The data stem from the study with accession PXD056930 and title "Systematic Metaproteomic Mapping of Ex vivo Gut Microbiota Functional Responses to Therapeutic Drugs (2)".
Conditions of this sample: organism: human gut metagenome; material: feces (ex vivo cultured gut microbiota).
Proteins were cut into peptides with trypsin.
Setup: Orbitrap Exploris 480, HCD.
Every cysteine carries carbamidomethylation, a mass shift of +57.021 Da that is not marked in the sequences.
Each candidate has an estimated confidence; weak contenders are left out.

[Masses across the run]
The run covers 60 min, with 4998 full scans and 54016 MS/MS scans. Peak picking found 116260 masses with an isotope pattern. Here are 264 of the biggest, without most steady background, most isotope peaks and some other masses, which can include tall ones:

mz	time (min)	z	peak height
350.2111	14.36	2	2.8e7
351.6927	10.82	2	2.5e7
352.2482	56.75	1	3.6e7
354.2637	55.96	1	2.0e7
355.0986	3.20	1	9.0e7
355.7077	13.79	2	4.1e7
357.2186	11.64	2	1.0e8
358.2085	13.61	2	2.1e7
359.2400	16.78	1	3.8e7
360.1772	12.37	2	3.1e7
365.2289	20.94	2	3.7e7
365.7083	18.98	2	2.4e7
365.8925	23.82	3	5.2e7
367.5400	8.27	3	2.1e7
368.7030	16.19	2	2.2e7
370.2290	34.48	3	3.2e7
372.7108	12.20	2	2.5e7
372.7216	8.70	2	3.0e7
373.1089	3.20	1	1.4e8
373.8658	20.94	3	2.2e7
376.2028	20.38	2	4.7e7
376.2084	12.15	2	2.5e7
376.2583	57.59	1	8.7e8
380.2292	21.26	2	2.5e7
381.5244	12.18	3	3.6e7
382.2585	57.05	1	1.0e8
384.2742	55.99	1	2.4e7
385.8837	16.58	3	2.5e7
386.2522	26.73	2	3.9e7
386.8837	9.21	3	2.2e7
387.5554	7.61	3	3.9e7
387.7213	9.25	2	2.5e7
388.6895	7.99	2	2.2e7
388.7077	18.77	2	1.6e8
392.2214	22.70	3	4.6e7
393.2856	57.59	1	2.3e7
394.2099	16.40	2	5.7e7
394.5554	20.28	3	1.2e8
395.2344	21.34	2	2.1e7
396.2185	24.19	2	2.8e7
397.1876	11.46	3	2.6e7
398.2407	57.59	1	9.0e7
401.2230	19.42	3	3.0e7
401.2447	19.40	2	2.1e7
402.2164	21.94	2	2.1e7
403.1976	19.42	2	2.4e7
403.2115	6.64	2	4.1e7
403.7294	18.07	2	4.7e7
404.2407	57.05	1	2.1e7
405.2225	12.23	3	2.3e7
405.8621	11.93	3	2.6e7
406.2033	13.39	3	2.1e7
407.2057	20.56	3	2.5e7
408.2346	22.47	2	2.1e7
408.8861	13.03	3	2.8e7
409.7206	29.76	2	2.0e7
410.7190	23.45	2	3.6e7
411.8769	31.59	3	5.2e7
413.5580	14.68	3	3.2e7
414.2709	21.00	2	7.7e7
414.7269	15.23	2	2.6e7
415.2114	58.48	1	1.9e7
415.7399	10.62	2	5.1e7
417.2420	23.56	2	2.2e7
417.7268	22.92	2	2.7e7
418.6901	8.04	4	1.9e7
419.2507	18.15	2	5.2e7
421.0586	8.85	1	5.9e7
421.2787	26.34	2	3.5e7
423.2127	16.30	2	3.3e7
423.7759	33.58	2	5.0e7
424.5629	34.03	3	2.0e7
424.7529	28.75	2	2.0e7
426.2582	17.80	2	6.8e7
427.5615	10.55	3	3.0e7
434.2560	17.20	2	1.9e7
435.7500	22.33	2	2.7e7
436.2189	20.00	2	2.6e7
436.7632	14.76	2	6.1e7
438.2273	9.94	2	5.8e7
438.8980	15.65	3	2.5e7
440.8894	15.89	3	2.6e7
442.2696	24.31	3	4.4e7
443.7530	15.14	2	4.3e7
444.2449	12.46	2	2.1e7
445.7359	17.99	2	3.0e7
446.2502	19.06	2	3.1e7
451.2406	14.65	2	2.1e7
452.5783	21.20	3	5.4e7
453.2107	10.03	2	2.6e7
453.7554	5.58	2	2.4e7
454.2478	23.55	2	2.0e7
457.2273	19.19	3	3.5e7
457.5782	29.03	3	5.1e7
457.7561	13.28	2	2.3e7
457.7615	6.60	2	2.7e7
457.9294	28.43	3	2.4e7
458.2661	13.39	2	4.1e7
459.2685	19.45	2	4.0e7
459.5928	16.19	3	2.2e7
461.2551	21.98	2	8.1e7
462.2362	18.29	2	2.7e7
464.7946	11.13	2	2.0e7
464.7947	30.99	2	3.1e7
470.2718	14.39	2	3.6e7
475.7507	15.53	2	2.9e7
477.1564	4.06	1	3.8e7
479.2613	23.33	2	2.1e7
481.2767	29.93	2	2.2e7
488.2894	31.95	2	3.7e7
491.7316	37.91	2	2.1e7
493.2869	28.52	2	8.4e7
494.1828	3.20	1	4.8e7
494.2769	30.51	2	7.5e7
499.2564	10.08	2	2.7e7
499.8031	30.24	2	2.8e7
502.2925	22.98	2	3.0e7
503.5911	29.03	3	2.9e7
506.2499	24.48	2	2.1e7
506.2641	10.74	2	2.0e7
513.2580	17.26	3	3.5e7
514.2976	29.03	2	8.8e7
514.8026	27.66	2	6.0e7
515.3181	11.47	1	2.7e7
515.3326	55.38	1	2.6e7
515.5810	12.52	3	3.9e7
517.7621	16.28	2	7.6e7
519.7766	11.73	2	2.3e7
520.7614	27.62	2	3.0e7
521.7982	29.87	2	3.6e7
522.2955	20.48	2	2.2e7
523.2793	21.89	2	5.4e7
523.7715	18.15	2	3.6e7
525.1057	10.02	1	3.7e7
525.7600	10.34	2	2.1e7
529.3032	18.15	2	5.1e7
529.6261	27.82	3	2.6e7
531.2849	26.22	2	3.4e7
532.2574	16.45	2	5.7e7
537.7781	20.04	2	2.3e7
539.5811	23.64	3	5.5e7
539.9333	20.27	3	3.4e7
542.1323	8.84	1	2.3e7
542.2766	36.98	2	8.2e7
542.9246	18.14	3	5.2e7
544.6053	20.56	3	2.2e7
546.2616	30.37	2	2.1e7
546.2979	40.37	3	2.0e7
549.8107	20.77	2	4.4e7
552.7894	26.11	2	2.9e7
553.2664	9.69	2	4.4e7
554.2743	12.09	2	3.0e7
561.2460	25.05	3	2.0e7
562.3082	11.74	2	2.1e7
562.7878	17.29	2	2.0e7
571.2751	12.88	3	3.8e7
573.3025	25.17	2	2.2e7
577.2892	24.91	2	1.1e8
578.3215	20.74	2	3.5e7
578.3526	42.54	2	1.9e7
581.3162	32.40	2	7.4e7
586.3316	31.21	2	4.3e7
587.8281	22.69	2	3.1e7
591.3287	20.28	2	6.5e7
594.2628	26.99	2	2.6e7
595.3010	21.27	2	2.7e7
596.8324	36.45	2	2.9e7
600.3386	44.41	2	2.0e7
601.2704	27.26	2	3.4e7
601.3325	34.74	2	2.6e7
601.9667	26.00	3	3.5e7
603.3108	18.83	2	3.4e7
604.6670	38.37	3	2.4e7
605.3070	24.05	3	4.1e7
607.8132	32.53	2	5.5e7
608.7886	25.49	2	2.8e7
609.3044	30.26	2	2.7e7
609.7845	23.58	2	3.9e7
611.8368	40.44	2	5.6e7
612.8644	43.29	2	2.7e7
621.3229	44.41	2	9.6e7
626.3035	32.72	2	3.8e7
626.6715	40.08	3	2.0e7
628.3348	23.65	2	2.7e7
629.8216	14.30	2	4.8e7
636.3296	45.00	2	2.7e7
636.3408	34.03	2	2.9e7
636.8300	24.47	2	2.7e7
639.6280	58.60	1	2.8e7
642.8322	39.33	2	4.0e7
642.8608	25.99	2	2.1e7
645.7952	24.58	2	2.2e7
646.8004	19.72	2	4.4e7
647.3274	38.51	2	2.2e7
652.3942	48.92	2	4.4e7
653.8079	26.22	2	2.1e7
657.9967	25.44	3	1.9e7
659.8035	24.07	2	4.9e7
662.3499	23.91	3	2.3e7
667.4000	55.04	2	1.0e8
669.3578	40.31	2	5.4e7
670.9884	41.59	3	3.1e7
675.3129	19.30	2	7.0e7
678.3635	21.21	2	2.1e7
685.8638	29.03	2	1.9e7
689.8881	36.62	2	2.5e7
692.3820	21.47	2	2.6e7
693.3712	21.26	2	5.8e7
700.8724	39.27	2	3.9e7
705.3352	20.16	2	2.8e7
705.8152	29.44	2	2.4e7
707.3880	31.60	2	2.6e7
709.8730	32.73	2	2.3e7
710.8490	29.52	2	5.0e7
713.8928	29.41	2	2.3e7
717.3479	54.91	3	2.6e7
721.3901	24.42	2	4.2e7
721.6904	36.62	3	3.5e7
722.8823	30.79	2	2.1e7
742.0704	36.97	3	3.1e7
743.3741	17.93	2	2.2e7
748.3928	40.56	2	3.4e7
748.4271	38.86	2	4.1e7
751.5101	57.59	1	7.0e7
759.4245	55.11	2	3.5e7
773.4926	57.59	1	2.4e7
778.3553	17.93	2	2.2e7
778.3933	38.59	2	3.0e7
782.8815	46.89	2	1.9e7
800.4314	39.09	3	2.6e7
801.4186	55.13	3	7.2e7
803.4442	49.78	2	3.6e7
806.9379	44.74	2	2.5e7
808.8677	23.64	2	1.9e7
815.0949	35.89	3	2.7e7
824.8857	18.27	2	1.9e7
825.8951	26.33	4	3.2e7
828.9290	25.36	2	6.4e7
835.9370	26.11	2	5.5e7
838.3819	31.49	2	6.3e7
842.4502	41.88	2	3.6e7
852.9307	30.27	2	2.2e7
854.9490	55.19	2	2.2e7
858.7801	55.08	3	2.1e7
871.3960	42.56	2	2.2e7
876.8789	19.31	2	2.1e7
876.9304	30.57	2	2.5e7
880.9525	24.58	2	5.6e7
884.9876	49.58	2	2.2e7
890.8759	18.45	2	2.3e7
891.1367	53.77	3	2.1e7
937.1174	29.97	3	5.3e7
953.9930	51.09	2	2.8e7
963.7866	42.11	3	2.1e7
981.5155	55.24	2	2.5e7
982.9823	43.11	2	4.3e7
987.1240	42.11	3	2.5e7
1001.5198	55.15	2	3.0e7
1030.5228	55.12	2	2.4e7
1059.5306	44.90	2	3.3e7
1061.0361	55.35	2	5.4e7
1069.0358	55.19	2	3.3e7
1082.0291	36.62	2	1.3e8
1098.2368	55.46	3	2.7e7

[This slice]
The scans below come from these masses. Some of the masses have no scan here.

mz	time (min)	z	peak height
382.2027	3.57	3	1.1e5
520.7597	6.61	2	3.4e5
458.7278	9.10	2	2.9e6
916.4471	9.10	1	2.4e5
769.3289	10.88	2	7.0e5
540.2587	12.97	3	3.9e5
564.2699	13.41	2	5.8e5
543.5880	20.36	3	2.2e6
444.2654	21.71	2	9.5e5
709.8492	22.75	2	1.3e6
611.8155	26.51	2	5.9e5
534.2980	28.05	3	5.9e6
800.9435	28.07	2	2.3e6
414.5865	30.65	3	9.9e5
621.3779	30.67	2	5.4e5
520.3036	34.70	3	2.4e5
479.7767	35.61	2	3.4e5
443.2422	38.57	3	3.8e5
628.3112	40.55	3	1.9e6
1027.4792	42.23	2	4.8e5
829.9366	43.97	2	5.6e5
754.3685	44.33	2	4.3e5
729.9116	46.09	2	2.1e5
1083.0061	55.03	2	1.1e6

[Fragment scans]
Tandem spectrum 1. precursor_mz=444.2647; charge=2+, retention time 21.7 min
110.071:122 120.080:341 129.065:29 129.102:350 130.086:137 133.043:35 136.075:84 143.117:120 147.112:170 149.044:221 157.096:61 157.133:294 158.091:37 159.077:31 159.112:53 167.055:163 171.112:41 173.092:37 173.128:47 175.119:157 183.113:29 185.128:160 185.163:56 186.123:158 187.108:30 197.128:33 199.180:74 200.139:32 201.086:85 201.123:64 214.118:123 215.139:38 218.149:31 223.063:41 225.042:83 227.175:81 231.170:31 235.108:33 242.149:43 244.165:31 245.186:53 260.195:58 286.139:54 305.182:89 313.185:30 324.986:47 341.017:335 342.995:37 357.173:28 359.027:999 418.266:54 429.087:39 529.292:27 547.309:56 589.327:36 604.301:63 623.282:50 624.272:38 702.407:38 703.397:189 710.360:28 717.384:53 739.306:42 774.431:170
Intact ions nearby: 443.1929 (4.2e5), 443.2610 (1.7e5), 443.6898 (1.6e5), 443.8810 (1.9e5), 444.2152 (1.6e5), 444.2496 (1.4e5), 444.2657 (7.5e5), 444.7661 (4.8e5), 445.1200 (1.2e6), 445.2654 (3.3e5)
Assignments: y1+ at 147.112; y2+ at 218.149; y3+ at 305.182; y4+ at 418.266; y5+ at 547.309; y7+ at 703.397; y8+ at 774.431; b2+ at 185.128; b3+ at 242.149; y1-H2O+ at 129.102; y1-NH3+ at 130.086; y2-H2O+ at 200.139; y2-NH3+ at 201.123; y5-H2O+ at 529.292; a2+ at 157.133; internal-GVE at 286.139; internal-AGVE at 357.173
Candidate sequences: {"LAGVELSAK": "very high"}

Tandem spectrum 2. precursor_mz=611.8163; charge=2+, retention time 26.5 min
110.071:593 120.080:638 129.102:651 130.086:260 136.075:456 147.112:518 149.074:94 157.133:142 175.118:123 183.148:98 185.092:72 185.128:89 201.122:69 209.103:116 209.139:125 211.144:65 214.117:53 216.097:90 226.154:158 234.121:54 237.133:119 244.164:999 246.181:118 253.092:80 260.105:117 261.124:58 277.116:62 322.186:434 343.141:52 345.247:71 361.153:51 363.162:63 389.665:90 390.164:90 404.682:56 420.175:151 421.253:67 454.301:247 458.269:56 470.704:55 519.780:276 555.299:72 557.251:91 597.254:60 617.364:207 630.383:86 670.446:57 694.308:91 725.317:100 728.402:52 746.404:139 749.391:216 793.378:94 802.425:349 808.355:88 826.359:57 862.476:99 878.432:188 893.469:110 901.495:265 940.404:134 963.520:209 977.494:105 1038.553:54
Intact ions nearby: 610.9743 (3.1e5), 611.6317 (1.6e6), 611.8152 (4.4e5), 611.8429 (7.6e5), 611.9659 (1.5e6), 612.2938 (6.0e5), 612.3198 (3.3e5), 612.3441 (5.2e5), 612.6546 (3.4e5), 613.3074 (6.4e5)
Assignments: y1+ at 175.118; y4+ at 458.269; y7+ at 749.391; y8+ at 862.476; y9+ at 963.520; b2+ at 260.105; b3+ at 361.153; b3-H2O+ at 343.141; imm. Y at 136.075
Candidate sequences: {"MQTLGAYPSVR": "high"}
Probably co-isolated: IAHVGDLGDVVK, charge 2, m/z 611.84; its peaks: y1+ at 147.112; b2+ at 185.128; y2+ at 246.181; b3+ at 322.186; y3+ at 345.247; b4+ at 421.253; y6+ at 630.383; y8+ at 802.425; b9+ at 878.432; y9+ at 901.495; b10+ at 977.494; y10+ at 1038.553

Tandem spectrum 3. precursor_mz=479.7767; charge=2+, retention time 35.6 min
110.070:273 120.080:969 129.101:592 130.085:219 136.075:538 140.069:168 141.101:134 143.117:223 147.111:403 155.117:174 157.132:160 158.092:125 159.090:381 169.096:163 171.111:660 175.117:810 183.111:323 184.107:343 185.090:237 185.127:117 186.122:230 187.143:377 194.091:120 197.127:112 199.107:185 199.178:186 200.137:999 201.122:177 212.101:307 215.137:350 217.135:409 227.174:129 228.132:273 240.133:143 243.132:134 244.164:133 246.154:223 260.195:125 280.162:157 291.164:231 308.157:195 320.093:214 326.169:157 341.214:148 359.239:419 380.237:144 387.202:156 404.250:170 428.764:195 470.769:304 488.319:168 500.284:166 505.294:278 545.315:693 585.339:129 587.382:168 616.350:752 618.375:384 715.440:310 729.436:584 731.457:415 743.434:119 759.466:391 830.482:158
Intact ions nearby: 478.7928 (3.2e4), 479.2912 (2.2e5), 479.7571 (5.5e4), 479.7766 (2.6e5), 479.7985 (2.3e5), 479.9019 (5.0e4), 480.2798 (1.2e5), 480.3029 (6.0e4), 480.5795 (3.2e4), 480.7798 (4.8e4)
Assignments: y1+ at 175.117; y2+ at 246.154; y3+ at 359.239; y4+ at 545.315; y5+ at 616.350; y6+ at 729.436; y7+ at 830.482; y1-NH3+ at 158.092; b2-H2O+ at 212.101; b3-NH3+ at 326.169; p-H2O++ at 470.769; imm. W at 159.090
Candidate sequences: {"QTLAWLAR": "very high"}

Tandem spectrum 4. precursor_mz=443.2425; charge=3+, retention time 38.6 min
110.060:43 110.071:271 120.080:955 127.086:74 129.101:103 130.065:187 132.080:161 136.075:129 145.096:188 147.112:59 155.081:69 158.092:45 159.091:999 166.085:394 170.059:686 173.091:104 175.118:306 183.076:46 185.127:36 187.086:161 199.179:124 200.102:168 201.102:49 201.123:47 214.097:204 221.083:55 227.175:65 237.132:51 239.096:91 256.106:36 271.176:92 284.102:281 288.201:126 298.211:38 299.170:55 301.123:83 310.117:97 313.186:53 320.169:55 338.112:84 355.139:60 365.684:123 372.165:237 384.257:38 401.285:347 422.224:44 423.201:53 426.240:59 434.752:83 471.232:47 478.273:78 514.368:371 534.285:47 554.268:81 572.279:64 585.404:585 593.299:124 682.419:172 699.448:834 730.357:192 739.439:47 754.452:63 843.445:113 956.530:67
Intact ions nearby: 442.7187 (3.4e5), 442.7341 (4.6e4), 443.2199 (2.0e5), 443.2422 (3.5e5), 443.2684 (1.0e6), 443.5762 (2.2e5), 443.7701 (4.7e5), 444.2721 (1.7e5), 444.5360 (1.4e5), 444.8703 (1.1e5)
Assignments: y1+ at 175.118; y4+ at 478.273; y5+ at 593.299; y6+ at 730.357; y6++ at 365.684; y7+ at 843.445; y7++ at 422.224; y8+ at 956.530; b2+ at 173.091; y1-NH3+ at 158.092; y9-NH3++ at 534.285; b2-H2O+ at 155.081; a2+ at 145.096; internal-AQL at 313.186; imm. H at 110.071; imm. F at 120.080
Candidate sequences: {"ATAQLIHDVFGR": "very high"}
Probably co-isolated: WNALLLR, charge 2, m/z 443.27; its peaks: y2+ at 288.201; b3+ at 372.165; y3+ at 401.285; y4+ at 514.368; y5+ at 585.404; y6+ at 699.448

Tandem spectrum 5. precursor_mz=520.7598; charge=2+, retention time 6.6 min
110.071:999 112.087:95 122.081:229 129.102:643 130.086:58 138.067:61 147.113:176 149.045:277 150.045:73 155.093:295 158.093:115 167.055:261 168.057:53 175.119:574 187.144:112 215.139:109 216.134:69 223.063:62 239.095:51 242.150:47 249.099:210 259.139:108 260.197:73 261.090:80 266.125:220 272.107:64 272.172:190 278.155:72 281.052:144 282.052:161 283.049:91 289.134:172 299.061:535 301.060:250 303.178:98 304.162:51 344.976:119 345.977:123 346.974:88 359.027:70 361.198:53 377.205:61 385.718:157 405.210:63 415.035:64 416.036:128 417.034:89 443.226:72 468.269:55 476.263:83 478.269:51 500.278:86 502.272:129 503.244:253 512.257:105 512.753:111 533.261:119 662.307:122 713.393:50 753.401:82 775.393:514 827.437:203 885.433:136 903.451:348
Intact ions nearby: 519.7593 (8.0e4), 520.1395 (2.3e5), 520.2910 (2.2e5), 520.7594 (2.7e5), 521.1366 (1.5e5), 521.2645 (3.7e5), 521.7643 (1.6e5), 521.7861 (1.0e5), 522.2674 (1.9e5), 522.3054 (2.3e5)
Assignments: y1+ at 175.119; y3+ at 303.178; y5+ at 533.261; y6+ at 662.307; y7+ at 775.393; y8+ at 903.451; b2+ at 266.125; y1-NH3+ at 158.093; y8-H2O+ at 885.433; y8-H2O++ at 443.226; b2-NH3+ at 249.099; b3-H2O+ at 361.198; imm. H at 110.071; imm. R-NH3 at 112.087
Candidate sequences: {"HQLETEAGR": "very high"}

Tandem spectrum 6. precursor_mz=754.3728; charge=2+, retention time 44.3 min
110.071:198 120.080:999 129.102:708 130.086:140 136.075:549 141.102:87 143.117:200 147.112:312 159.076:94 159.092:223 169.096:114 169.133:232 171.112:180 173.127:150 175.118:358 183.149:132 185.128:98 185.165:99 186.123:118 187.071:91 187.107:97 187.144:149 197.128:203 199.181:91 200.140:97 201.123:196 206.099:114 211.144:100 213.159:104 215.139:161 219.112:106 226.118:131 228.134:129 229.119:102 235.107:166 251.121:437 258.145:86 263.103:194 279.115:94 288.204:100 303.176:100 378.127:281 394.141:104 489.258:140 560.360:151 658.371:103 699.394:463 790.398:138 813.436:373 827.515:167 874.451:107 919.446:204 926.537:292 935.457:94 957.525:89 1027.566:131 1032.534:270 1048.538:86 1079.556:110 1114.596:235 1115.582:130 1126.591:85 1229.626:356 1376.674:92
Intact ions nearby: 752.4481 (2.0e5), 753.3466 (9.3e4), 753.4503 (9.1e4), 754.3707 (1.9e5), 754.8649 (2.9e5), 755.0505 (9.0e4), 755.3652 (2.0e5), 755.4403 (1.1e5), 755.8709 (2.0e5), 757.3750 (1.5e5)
Assignments: y1+ at 175.118; y2+ at 303.176; y3+ at 489.258; y5+ at 699.394; y6+ at 813.436; y8+ at 1027.566; y9+ at 1114.596; y10+ at 1229.626; y11+ at 1376.674; b2+ at 279.115; b3+ at 394.141; a2+ at 251.121; imm. F at 120.080; imm. W at 159.092
Candidate sequences: {"MFDSTLNPLWQR": "very high"}
Probably co-isolated: DFDVIESAVAESAR, charge 2, m/z 754.86; its peaks: b2+ at 263.103; b3+ at 378.127; y8+ at 790.398; y9+ at 919.446; y10+ at 1032.534

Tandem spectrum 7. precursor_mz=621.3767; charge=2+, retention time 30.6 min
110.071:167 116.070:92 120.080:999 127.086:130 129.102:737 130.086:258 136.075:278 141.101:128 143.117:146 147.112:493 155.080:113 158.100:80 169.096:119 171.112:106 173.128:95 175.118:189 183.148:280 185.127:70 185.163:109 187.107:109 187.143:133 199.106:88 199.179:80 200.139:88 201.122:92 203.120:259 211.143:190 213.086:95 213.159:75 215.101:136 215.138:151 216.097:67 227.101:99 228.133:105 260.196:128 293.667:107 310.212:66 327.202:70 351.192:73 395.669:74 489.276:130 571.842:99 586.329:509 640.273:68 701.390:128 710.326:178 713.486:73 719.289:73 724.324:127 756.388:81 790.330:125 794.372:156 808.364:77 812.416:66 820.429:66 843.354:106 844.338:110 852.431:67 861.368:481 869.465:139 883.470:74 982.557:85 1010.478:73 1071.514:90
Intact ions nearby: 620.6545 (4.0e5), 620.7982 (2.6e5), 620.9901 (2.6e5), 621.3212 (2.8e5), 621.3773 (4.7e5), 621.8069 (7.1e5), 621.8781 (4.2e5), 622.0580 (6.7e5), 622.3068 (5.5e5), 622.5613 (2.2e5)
Assignments: y1+ at 147.112; y2+ at 260.196; y6+ at 713.486; y10++ at 571.842; b2+ at 215.101; b7+ at 756.388; b8+ at 869.465; b9+ at 982.557; y1-H2O+ at 129.102; y1-NH3+ at 130.086; b8-NH3+ at 852.431; a2+ at 187.107
Candidate sequences: {"VDADKNLLLIK": "very high"}

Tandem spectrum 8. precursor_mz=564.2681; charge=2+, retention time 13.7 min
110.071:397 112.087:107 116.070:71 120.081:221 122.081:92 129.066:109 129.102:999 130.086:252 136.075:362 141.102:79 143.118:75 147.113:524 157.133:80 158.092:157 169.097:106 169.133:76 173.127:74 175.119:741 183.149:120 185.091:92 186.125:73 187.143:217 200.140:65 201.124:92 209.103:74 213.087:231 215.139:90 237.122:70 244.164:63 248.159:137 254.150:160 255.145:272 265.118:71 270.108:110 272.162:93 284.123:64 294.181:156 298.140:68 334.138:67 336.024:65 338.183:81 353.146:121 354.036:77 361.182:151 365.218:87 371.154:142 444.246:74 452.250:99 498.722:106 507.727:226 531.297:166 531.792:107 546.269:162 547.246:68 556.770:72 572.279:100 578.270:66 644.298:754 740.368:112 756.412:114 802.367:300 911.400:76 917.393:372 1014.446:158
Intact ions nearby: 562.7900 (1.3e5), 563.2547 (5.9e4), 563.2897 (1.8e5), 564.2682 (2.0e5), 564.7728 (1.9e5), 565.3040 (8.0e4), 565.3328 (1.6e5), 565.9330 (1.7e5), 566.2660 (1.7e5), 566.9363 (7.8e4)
Assignments: y1+ at 175.119; y3+ at 361.182; y5+ at 547.246; y6+ at 644.298; y8+ at 802.367; y9+ at 917.393; y10+ at 1014.446; y10++ at 507.727; y1-NH3+ at 158.092; y5-H2O++ at 265.118; y10-H2O++ at 498.722; a2+ at 183.149; internal-PDG at 270.108; internal-PAD at 284.123; internal-PDGT at 371.154; imm. R-NH3 at 112.087
Candidate sequences: {"IPDGTPADADR": "very high"}

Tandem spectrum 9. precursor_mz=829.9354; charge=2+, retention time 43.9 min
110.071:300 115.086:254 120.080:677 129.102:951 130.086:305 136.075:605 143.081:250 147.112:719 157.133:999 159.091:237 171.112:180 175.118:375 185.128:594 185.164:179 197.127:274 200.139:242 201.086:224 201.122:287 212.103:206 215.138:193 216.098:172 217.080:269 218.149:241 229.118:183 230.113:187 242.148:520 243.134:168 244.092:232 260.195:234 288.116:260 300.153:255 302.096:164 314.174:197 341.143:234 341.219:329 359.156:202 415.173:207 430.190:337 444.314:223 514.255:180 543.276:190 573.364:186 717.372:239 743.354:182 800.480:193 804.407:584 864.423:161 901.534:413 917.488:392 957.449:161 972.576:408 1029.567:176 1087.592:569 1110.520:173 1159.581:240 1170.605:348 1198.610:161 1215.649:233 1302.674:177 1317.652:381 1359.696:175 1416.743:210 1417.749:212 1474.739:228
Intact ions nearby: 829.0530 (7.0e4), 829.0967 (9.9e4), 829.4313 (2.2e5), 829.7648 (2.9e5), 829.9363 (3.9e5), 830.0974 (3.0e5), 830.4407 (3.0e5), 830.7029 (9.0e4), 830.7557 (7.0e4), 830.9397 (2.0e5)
Assignments: y1+ at 147.112; y2+ at 260.195; y4+ at 444.314; y5+ at 573.364; y7+ at 800.480; y8+ at 901.534; y9+ at 972.576; y10+ at 1087.592; y11+ at 1215.649; y12+ at 1302.674; y13+ at 1359.696; y14+ at 1474.739; b2+ at 185.128; b3+ at 300.153; y1-H2O+ at 129.102; y1-NH3+ at 130.086; y11-NH3+ at 1198.610; a2+ at 157.133; internal-DAT at 288.116
Candidate sequences: {"ALDGSQDATNIEALLK": "very high"}

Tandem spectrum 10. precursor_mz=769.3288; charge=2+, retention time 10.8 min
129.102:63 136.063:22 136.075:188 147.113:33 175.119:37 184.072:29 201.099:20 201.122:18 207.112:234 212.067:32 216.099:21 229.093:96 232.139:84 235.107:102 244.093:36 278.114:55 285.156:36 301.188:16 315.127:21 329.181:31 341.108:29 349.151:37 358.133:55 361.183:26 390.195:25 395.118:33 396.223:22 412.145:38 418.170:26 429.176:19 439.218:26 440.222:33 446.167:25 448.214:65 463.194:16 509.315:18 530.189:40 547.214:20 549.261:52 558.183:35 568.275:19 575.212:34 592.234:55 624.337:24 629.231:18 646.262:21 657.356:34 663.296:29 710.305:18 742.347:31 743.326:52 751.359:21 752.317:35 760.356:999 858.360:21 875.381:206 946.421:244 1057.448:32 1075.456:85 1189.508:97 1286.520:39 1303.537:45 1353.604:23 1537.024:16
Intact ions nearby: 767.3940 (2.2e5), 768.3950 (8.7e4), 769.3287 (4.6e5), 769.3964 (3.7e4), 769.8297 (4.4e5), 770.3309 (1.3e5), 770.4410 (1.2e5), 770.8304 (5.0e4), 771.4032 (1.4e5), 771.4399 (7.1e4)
Assignments: y1+ at 175.119; y2+ at 232.139; y3+ at 361.183; y4+ at 448.214; y5+ at 549.261; y6+ at 663.296; y7+ at 760.356; y8+ at 875.381; y9+ at 946.421; y10+ at 1075.456; y11+ at 1189.508; y12+ at 1303.537; b2+ at 235.107; b3+ at 349.151; b4+ at 463.194; b5+ at 592.234; y7-H2O+ at 742.347; y7-NH3+ at 743.326; y8-NH3+ at 858.360; y10-H2O+ at 1057.448; y12-NH3+ at 1286.520; b4-NH3+ at 446.167; b5-NH3+ at 575.212; a2+ at 207.112; internal-NN-CO at 201.099; internal-NT at 216.099; internal-NN at 229.093; internal-NE at 244.093; internal-YN at 278.114; internal-NEA at 315.127; internal-NNE at 358.133; imm. Y at 136.075
Candidate sequences: {"AYNNEADPNTSEGR": "very high"}

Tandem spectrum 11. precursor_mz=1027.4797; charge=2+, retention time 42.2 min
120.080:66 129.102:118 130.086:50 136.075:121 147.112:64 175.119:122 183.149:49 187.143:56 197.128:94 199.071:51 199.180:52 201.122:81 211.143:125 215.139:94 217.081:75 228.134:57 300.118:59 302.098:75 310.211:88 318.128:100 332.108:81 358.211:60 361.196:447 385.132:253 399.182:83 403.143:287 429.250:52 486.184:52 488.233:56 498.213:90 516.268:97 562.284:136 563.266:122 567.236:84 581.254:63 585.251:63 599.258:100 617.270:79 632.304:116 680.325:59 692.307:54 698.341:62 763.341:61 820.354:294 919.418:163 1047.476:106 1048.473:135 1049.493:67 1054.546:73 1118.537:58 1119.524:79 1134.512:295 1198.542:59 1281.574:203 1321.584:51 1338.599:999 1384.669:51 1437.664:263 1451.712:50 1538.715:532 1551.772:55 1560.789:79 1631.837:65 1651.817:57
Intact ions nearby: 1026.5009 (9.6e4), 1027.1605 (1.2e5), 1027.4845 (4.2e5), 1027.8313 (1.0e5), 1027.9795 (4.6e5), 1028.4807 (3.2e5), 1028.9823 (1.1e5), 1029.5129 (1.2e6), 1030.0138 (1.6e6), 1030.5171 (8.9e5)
Assignments: -
Candidate sequences: unassigned

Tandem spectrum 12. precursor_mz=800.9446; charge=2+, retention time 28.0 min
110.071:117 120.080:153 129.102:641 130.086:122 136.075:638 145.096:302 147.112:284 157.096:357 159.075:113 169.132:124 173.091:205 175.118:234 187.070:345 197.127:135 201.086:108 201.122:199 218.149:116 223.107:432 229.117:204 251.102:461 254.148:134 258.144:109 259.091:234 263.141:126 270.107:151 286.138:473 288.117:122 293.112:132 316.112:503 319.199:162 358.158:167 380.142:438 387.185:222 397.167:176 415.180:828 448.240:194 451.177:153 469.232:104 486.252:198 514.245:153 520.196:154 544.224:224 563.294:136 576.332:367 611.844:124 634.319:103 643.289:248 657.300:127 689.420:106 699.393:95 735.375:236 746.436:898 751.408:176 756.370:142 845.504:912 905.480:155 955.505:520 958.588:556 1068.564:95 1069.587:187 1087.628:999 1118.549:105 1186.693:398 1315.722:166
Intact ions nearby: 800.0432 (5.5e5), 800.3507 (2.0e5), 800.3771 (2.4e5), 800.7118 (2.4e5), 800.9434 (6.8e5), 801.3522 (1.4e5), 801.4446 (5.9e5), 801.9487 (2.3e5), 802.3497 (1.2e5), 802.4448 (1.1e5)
Assignments: y1+ at 147.112; y2+ at 218.149; y3+ at 319.199; y4+ at 448.240; y5+ at 576.332; y6+ at 689.420; y7+ at 746.436; y8+ at 845.504; y9+ at 958.588; y10+ at 1087.628; y11+ at 1186.693; y14++ at 751.408; b2+ at 157.096; b3+ at 286.138; b4+ at 415.180; b5+ at 514.245; b6+ at 643.289; b7+ at 756.370; y1-NH3+ at 130.086; y2-NH3+ at 201.122; b4-H2O+ at 397.167; a2+ at 129.102; a3+ at 258.144; a4+ at 387.185; a5+ at 486.252; internal-TA-CO at 145.096; internal-GE-CO at 159.075; internal-TA at 173.091; internal-GE at 187.070; internal-EV at 229.117; internal-EE at 259.091; internal-GEE at 316.112; internal-EEV at 358.158
Candidate sequences: {"VGEEVEIVGIKETAK": "very high"}

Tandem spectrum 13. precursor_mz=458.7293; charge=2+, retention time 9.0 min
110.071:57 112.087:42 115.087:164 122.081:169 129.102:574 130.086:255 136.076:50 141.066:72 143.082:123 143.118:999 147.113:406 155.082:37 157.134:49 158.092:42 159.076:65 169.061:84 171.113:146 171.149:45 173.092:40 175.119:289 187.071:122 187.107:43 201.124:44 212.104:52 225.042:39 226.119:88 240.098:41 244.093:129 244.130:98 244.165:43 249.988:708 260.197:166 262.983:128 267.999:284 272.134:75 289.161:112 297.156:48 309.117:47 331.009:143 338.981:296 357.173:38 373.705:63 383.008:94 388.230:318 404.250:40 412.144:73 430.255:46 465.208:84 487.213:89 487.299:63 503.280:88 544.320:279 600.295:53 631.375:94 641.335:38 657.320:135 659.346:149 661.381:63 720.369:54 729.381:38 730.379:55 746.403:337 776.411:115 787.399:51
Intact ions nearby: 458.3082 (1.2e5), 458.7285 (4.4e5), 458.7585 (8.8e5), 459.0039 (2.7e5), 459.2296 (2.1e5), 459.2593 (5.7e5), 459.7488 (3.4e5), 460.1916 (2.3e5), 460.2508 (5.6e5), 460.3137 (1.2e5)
Assignments: y1+ at 175.119; y2+ at 289.161; y3+ at 388.230; y4+ at 487.299; y5+ at 544.320; y6+ at 659.346; y7+ at 730.379; y8+ at 787.399; b2+ at 187.071; y1-NH3+ at 158.092; y2-NH3+ at 272.134; y6-H2O+ at 641.335; b2-H2O+ at 169.061; b3-H2O+ at 240.098; b5-H2O+ at 412.144; a2+ at 159.076; internal-GAD at 244.093; imm. R-NH3 at 112.087
Candidate sequences: {"EGADGVVNR": "very high"}

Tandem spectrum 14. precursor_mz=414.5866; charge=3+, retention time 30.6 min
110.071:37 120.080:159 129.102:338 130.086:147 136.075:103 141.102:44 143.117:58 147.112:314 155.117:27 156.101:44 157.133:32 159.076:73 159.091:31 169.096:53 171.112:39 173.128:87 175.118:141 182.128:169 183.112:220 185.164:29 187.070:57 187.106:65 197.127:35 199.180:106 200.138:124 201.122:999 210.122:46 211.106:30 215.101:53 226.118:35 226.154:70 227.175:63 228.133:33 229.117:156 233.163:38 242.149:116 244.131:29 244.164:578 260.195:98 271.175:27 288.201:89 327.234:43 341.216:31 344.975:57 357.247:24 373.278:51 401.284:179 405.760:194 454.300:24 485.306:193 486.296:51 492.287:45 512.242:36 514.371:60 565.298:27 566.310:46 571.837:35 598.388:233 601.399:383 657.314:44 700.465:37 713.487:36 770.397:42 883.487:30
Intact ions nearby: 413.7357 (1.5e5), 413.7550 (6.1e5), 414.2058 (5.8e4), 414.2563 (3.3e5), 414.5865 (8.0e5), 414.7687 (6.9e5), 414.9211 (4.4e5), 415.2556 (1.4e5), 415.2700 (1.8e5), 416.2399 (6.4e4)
Same neutral mass as scan 7, at another charge and at about the same time. The peaks in common include scan 7's b2+, y1+, y2+, y6+ and y10++.
Assignments: y1+ at 147.112; y2+ at 260.195; y3+ at 373.278; y6+ at 713.487; y6++ at 357.247; y10++ at 571.837; b2+ at 215.101; y1-H2O+ at 129.102; y1-NH3+ at 130.086; a2+ at 187.106
Candidate sequences: {"VDADKNLLLIK": "high"}

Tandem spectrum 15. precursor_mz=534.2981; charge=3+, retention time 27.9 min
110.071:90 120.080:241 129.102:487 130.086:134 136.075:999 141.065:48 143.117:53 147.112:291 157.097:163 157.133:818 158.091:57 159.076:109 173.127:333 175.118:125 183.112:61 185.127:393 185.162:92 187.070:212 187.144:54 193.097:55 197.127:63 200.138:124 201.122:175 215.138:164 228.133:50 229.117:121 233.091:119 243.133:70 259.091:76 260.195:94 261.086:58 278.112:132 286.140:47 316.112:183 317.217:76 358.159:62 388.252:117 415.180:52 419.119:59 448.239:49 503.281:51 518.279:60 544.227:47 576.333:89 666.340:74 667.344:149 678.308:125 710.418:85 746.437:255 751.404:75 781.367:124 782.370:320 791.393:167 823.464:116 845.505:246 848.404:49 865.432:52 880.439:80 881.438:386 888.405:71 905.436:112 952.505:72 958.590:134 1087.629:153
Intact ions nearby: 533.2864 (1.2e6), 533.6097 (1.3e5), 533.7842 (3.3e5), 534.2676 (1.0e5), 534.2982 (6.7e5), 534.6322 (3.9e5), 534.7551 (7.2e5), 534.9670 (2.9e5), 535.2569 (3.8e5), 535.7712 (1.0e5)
Same neutral mass as scan 12, in a different charge state and at about the same time. Recurring here: scan 12's y1+, y4+, y5+, y7+, y8+, y9+, y10+ and y14++.
Assignments: y1+ at 147.112; y4+ at 448.239; y5+ at 576.333; y7+ at 746.437; y8+ at 845.505; y9+ at 958.590; y10+ at 1087.629; y14++ at 751.404; b2+ at 157.097; b3+ at 286.140; b4+ at 415.180; y1-NH3+ at 130.086; y2-H2O+ at 200.138; y2-NH3+ at 201.122; a2+ at 129.102; internal-GEE at 316.112; internal-EEV at 358.159
Candidate sequences: {"VGEEVEIVGIKETAK": "very high"}
Probably co-isolated: ALVDYDAGLK, charge 2, m/z 532.78; its peaks: b2+ at 185.127; y2+ at 260.195; y3+ at 317.217; y4+ at 388.252; y5+ at 503.281; y6+ at 666.340; y7+ at 781.367; y8+ at 880.439

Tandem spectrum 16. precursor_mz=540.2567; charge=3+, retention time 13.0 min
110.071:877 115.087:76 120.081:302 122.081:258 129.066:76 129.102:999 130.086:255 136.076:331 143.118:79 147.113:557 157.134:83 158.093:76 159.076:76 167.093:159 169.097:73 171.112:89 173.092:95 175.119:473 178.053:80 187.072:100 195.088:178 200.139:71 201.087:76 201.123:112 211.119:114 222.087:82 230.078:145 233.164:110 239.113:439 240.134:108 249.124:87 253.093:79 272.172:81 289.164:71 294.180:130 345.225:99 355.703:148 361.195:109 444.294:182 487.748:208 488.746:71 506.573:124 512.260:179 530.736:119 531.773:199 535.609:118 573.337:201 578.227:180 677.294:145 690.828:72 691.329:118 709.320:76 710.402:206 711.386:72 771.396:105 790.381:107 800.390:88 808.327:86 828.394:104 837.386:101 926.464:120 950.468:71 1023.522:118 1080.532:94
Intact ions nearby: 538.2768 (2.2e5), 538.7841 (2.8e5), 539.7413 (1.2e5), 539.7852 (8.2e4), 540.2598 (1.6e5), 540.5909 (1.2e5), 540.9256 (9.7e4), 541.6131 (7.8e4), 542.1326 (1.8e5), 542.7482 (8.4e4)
Assignments: y1+ at 175.119; y3+ at 345.225; y4+ at 444.294; y5+ at 573.337; y6+ at 710.402; y6++ at 355.703; y8+ at 926.464; y9+ at 1023.522; y9++ at 512.260; y10+ at 1080.532; y13++ at 690.828; y14+++ at 506.573; b2+ at 239.113; y1-NH3+ at 158.093; y10-H2O++ at 531.773; b6-H2O+ at 578.227; a2+ at 211.119; imm. H at 110.071; y13++ isotope at 691.329
Candidate sequences: {"THDNAGPTDHEVGIR": "very high"}

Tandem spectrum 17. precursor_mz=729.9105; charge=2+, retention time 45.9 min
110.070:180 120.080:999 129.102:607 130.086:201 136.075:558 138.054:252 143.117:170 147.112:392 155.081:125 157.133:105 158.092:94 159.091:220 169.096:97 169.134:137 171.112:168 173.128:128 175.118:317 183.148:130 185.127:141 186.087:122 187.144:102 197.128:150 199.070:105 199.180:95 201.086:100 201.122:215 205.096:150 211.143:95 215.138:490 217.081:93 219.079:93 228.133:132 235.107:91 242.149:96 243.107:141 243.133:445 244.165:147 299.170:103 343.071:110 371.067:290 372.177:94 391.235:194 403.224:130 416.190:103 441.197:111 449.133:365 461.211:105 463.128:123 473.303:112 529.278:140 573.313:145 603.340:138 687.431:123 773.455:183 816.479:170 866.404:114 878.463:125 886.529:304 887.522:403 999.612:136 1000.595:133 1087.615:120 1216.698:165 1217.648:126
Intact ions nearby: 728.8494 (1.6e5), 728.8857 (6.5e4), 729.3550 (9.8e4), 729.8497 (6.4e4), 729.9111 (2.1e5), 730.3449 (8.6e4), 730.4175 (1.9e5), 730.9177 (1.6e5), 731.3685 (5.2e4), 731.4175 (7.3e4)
Assignments: y1+ at 147.112; y5+ at 473.303; y7+ at 687.431; y8+ at 816.479; y9+ at 887.522; y10+ at 1000.595; y11+ at 1087.615; y12+ at 1216.698; b2+ at 243.133; b3+ at 372.177; y1-H2O+ at 129.102; y1-NH3+ at 130.086; b4-H2O+ at 441.197; a2+ at 215.138; internal-GAV at 228.133; internal-LGA at 242.149
Candidate sequences: {"LEESLAETLGAVVK": "very high"}

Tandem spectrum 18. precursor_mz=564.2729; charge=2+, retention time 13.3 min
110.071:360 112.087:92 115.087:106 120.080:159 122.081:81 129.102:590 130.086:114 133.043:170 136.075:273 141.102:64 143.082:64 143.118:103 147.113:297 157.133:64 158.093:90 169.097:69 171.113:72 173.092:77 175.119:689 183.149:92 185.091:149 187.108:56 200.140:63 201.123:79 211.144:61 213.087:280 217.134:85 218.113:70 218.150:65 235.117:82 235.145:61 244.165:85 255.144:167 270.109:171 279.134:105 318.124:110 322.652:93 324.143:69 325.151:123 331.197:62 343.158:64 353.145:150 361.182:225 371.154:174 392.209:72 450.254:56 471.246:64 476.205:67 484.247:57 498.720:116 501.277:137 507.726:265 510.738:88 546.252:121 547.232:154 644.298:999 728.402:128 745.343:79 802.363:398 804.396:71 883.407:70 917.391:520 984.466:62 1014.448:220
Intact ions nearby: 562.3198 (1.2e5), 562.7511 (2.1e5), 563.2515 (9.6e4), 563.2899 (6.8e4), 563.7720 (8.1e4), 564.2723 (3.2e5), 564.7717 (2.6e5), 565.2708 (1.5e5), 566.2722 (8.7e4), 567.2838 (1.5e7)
Same precursor as scan 8 and at about the same time. Shared peaks include scan 8's y1+, y3+, y6+, y8+, y9+, y10+ and y10++.
Assignments: y1+ at 175.119; y3+ at 361.182; y4+ at 476.205; y6+ at 644.298; y6++ at 322.652; y7+ at 745.343; y8+ at 802.363; y9+ at 917.391; y10+ at 1014.448; y10++ at 507.726; b2+ at 211.144; y1-NH3+ at 158.093; y10-H2O++ at 498.720; a2+ at 183.149; internal-PDG at 270.109; internal-PDGT at 371.154; imm. R-NH3 at 112.087
Candidate sequences: {"IPDGTPADADR": "very high"}

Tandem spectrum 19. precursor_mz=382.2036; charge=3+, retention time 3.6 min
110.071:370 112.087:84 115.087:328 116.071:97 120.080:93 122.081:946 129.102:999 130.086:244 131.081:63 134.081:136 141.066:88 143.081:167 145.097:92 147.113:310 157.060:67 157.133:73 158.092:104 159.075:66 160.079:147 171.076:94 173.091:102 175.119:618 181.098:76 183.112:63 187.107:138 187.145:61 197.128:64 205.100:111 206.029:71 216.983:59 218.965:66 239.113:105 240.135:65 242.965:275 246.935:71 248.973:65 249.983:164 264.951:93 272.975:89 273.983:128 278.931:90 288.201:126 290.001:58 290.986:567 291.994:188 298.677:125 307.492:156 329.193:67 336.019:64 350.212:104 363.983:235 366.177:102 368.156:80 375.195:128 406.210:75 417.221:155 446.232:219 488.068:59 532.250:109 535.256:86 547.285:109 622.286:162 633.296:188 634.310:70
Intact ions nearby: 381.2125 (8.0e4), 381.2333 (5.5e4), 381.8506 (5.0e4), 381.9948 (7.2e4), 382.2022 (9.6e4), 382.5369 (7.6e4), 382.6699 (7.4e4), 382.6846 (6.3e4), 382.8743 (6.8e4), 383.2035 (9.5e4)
Assignments: -
Candidate sequences: unidentified

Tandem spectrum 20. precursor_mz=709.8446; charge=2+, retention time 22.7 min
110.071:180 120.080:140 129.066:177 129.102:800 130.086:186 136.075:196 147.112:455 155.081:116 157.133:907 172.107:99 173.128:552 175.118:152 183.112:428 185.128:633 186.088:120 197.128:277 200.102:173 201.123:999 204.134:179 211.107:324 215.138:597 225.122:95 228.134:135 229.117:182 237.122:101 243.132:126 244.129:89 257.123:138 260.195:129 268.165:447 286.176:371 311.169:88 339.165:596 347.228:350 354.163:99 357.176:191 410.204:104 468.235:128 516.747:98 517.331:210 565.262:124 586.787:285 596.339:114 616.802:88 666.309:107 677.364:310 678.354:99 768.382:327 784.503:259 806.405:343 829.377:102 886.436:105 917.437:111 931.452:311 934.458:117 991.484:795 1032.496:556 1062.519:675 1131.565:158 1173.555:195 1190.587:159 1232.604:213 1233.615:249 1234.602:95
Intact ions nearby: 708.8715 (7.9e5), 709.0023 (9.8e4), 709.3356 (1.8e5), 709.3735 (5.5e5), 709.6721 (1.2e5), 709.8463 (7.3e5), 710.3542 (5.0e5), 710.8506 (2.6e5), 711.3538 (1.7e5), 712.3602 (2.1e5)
Assignments: y1+ at 147.112; y2+ at 260.195; y3+ at 347.228; y5+ at 517.331; y6+ at 677.364; y7+ at 806.405; y8+ at 934.458; y9+ at 991.484; y10+ at 1062.519; y11+ at 1190.587; b2+ at 229.117; b3+ at 357.176; y1-H2O+ at 129.102; y1-NH3+ at 130.086; y8-NH3+ at 917.437; y11-NH3+ at 1173.555; y11-H2O++ at 586.787; b2-H2O+ at 211.107; b3-H2O+ at 339.165; b4-H2O+ at 410.204; a2+ at 201.123; internal-QAG at 257.123
Candidate sequences: {"EVQAGQECGLSLK": "high"}

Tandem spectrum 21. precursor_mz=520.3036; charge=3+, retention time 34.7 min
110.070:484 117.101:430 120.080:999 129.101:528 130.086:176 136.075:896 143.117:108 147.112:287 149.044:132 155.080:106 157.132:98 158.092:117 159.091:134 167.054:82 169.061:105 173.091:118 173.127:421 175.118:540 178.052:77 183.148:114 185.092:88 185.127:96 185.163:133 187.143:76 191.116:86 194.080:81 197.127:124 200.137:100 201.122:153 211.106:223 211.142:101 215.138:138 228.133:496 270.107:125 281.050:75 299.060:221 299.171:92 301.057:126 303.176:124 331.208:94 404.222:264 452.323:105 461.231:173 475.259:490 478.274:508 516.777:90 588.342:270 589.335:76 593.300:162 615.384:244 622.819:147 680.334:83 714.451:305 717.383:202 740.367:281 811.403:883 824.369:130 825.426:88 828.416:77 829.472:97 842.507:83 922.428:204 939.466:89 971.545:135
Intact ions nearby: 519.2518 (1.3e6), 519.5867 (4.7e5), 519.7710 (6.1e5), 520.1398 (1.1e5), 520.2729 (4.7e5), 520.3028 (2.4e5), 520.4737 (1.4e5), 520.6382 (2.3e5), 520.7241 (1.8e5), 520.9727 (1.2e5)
Assignments: y1+ at 175.118; y3+ at 303.176; y4+ at 404.222; y5+ at 475.259; y6+ at 588.342; y7+ at 717.383; b4+ at 452.323; b5+ at 615.384; b6+ at 714.451; b7+ at 842.507; b8+ at 971.545; y1-NH3+ at 158.092; y8-NH3+ at 828.416; imm. Y at 136.075
Candidate sequences: {"KPIIYVQELATGAR": "very high"}

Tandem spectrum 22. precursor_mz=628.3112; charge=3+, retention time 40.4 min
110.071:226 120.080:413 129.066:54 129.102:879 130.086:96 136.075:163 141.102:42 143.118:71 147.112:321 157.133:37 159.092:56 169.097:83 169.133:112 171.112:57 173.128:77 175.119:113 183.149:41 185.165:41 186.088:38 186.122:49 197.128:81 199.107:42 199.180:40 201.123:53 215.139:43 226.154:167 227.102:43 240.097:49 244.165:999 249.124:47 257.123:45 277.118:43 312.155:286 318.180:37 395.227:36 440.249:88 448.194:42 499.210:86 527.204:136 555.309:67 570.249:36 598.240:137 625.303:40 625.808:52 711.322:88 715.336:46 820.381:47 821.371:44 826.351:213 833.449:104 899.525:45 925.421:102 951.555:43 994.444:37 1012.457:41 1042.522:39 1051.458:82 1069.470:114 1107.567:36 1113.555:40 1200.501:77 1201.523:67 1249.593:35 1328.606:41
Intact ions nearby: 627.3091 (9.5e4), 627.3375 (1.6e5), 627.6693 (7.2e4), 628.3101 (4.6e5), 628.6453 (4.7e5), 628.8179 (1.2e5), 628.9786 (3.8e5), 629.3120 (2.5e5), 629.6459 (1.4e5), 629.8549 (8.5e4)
Assignments: y1+ at 147.112; y2+ at 244.165; y5+ at 555.309; b4+ at 527.204; b5+ at 598.240; b6+ at 711.322; b7+ at 826.351; b8+ at 925.421; b9+ at 1012.457; b10+ at 1069.470; b11+ at 1200.501; b12+ at 1328.606; b15++ at 820.381; y1-H2O+ at 129.102; y1-NH3+ at 130.086; y2-H2O+ at 226.154; y4-H2O+ at 440.249; b9-H2O+ at 994.444; b10-H2O+ at 1051.458; a4+ at 499.210; a5+ at 570.249; internal-PV-CO at 169.133; internal-PV at 197.128; internal-PVD at 312.155; imm. H at 110.071; imm. F at 120.080
Candidate sequences: {"(-17.03)-QFMHALDVSGMKPVDPK": "very high"}

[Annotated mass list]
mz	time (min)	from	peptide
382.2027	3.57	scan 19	unassigned
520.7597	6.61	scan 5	HQLETEAGR
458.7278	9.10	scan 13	EGADGVVNR
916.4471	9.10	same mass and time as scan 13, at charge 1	EGADGVVNR
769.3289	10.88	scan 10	AYNNEADPNTSEGR
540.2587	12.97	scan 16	THDNAGPTDHEVGIR
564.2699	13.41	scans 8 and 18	IPDGTPADADR
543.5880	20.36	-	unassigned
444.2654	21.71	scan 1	LAGVELSAK
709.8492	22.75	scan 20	EVQAGQECGLSLK
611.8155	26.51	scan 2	MQTLGAYPSVR
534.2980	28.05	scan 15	VGEEVEIVGIKETAK
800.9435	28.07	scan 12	VGEEVEIVGIKETAK
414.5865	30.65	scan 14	VDADKNLLLIK
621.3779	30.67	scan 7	VDADKNLLLIK
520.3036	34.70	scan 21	KPIIYVQELATGAR
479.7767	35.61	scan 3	QTLAWLAR
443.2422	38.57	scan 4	ATAQLIHDVFGR
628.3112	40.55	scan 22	(-17.03)-QFMHALDVSGMKPVDPK
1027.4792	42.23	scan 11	unassigned
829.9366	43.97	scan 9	ALDGSQDATNIEALLK
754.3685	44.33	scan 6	MFDSTLNPLWQR
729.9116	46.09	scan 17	LEESLAETLGAVVK
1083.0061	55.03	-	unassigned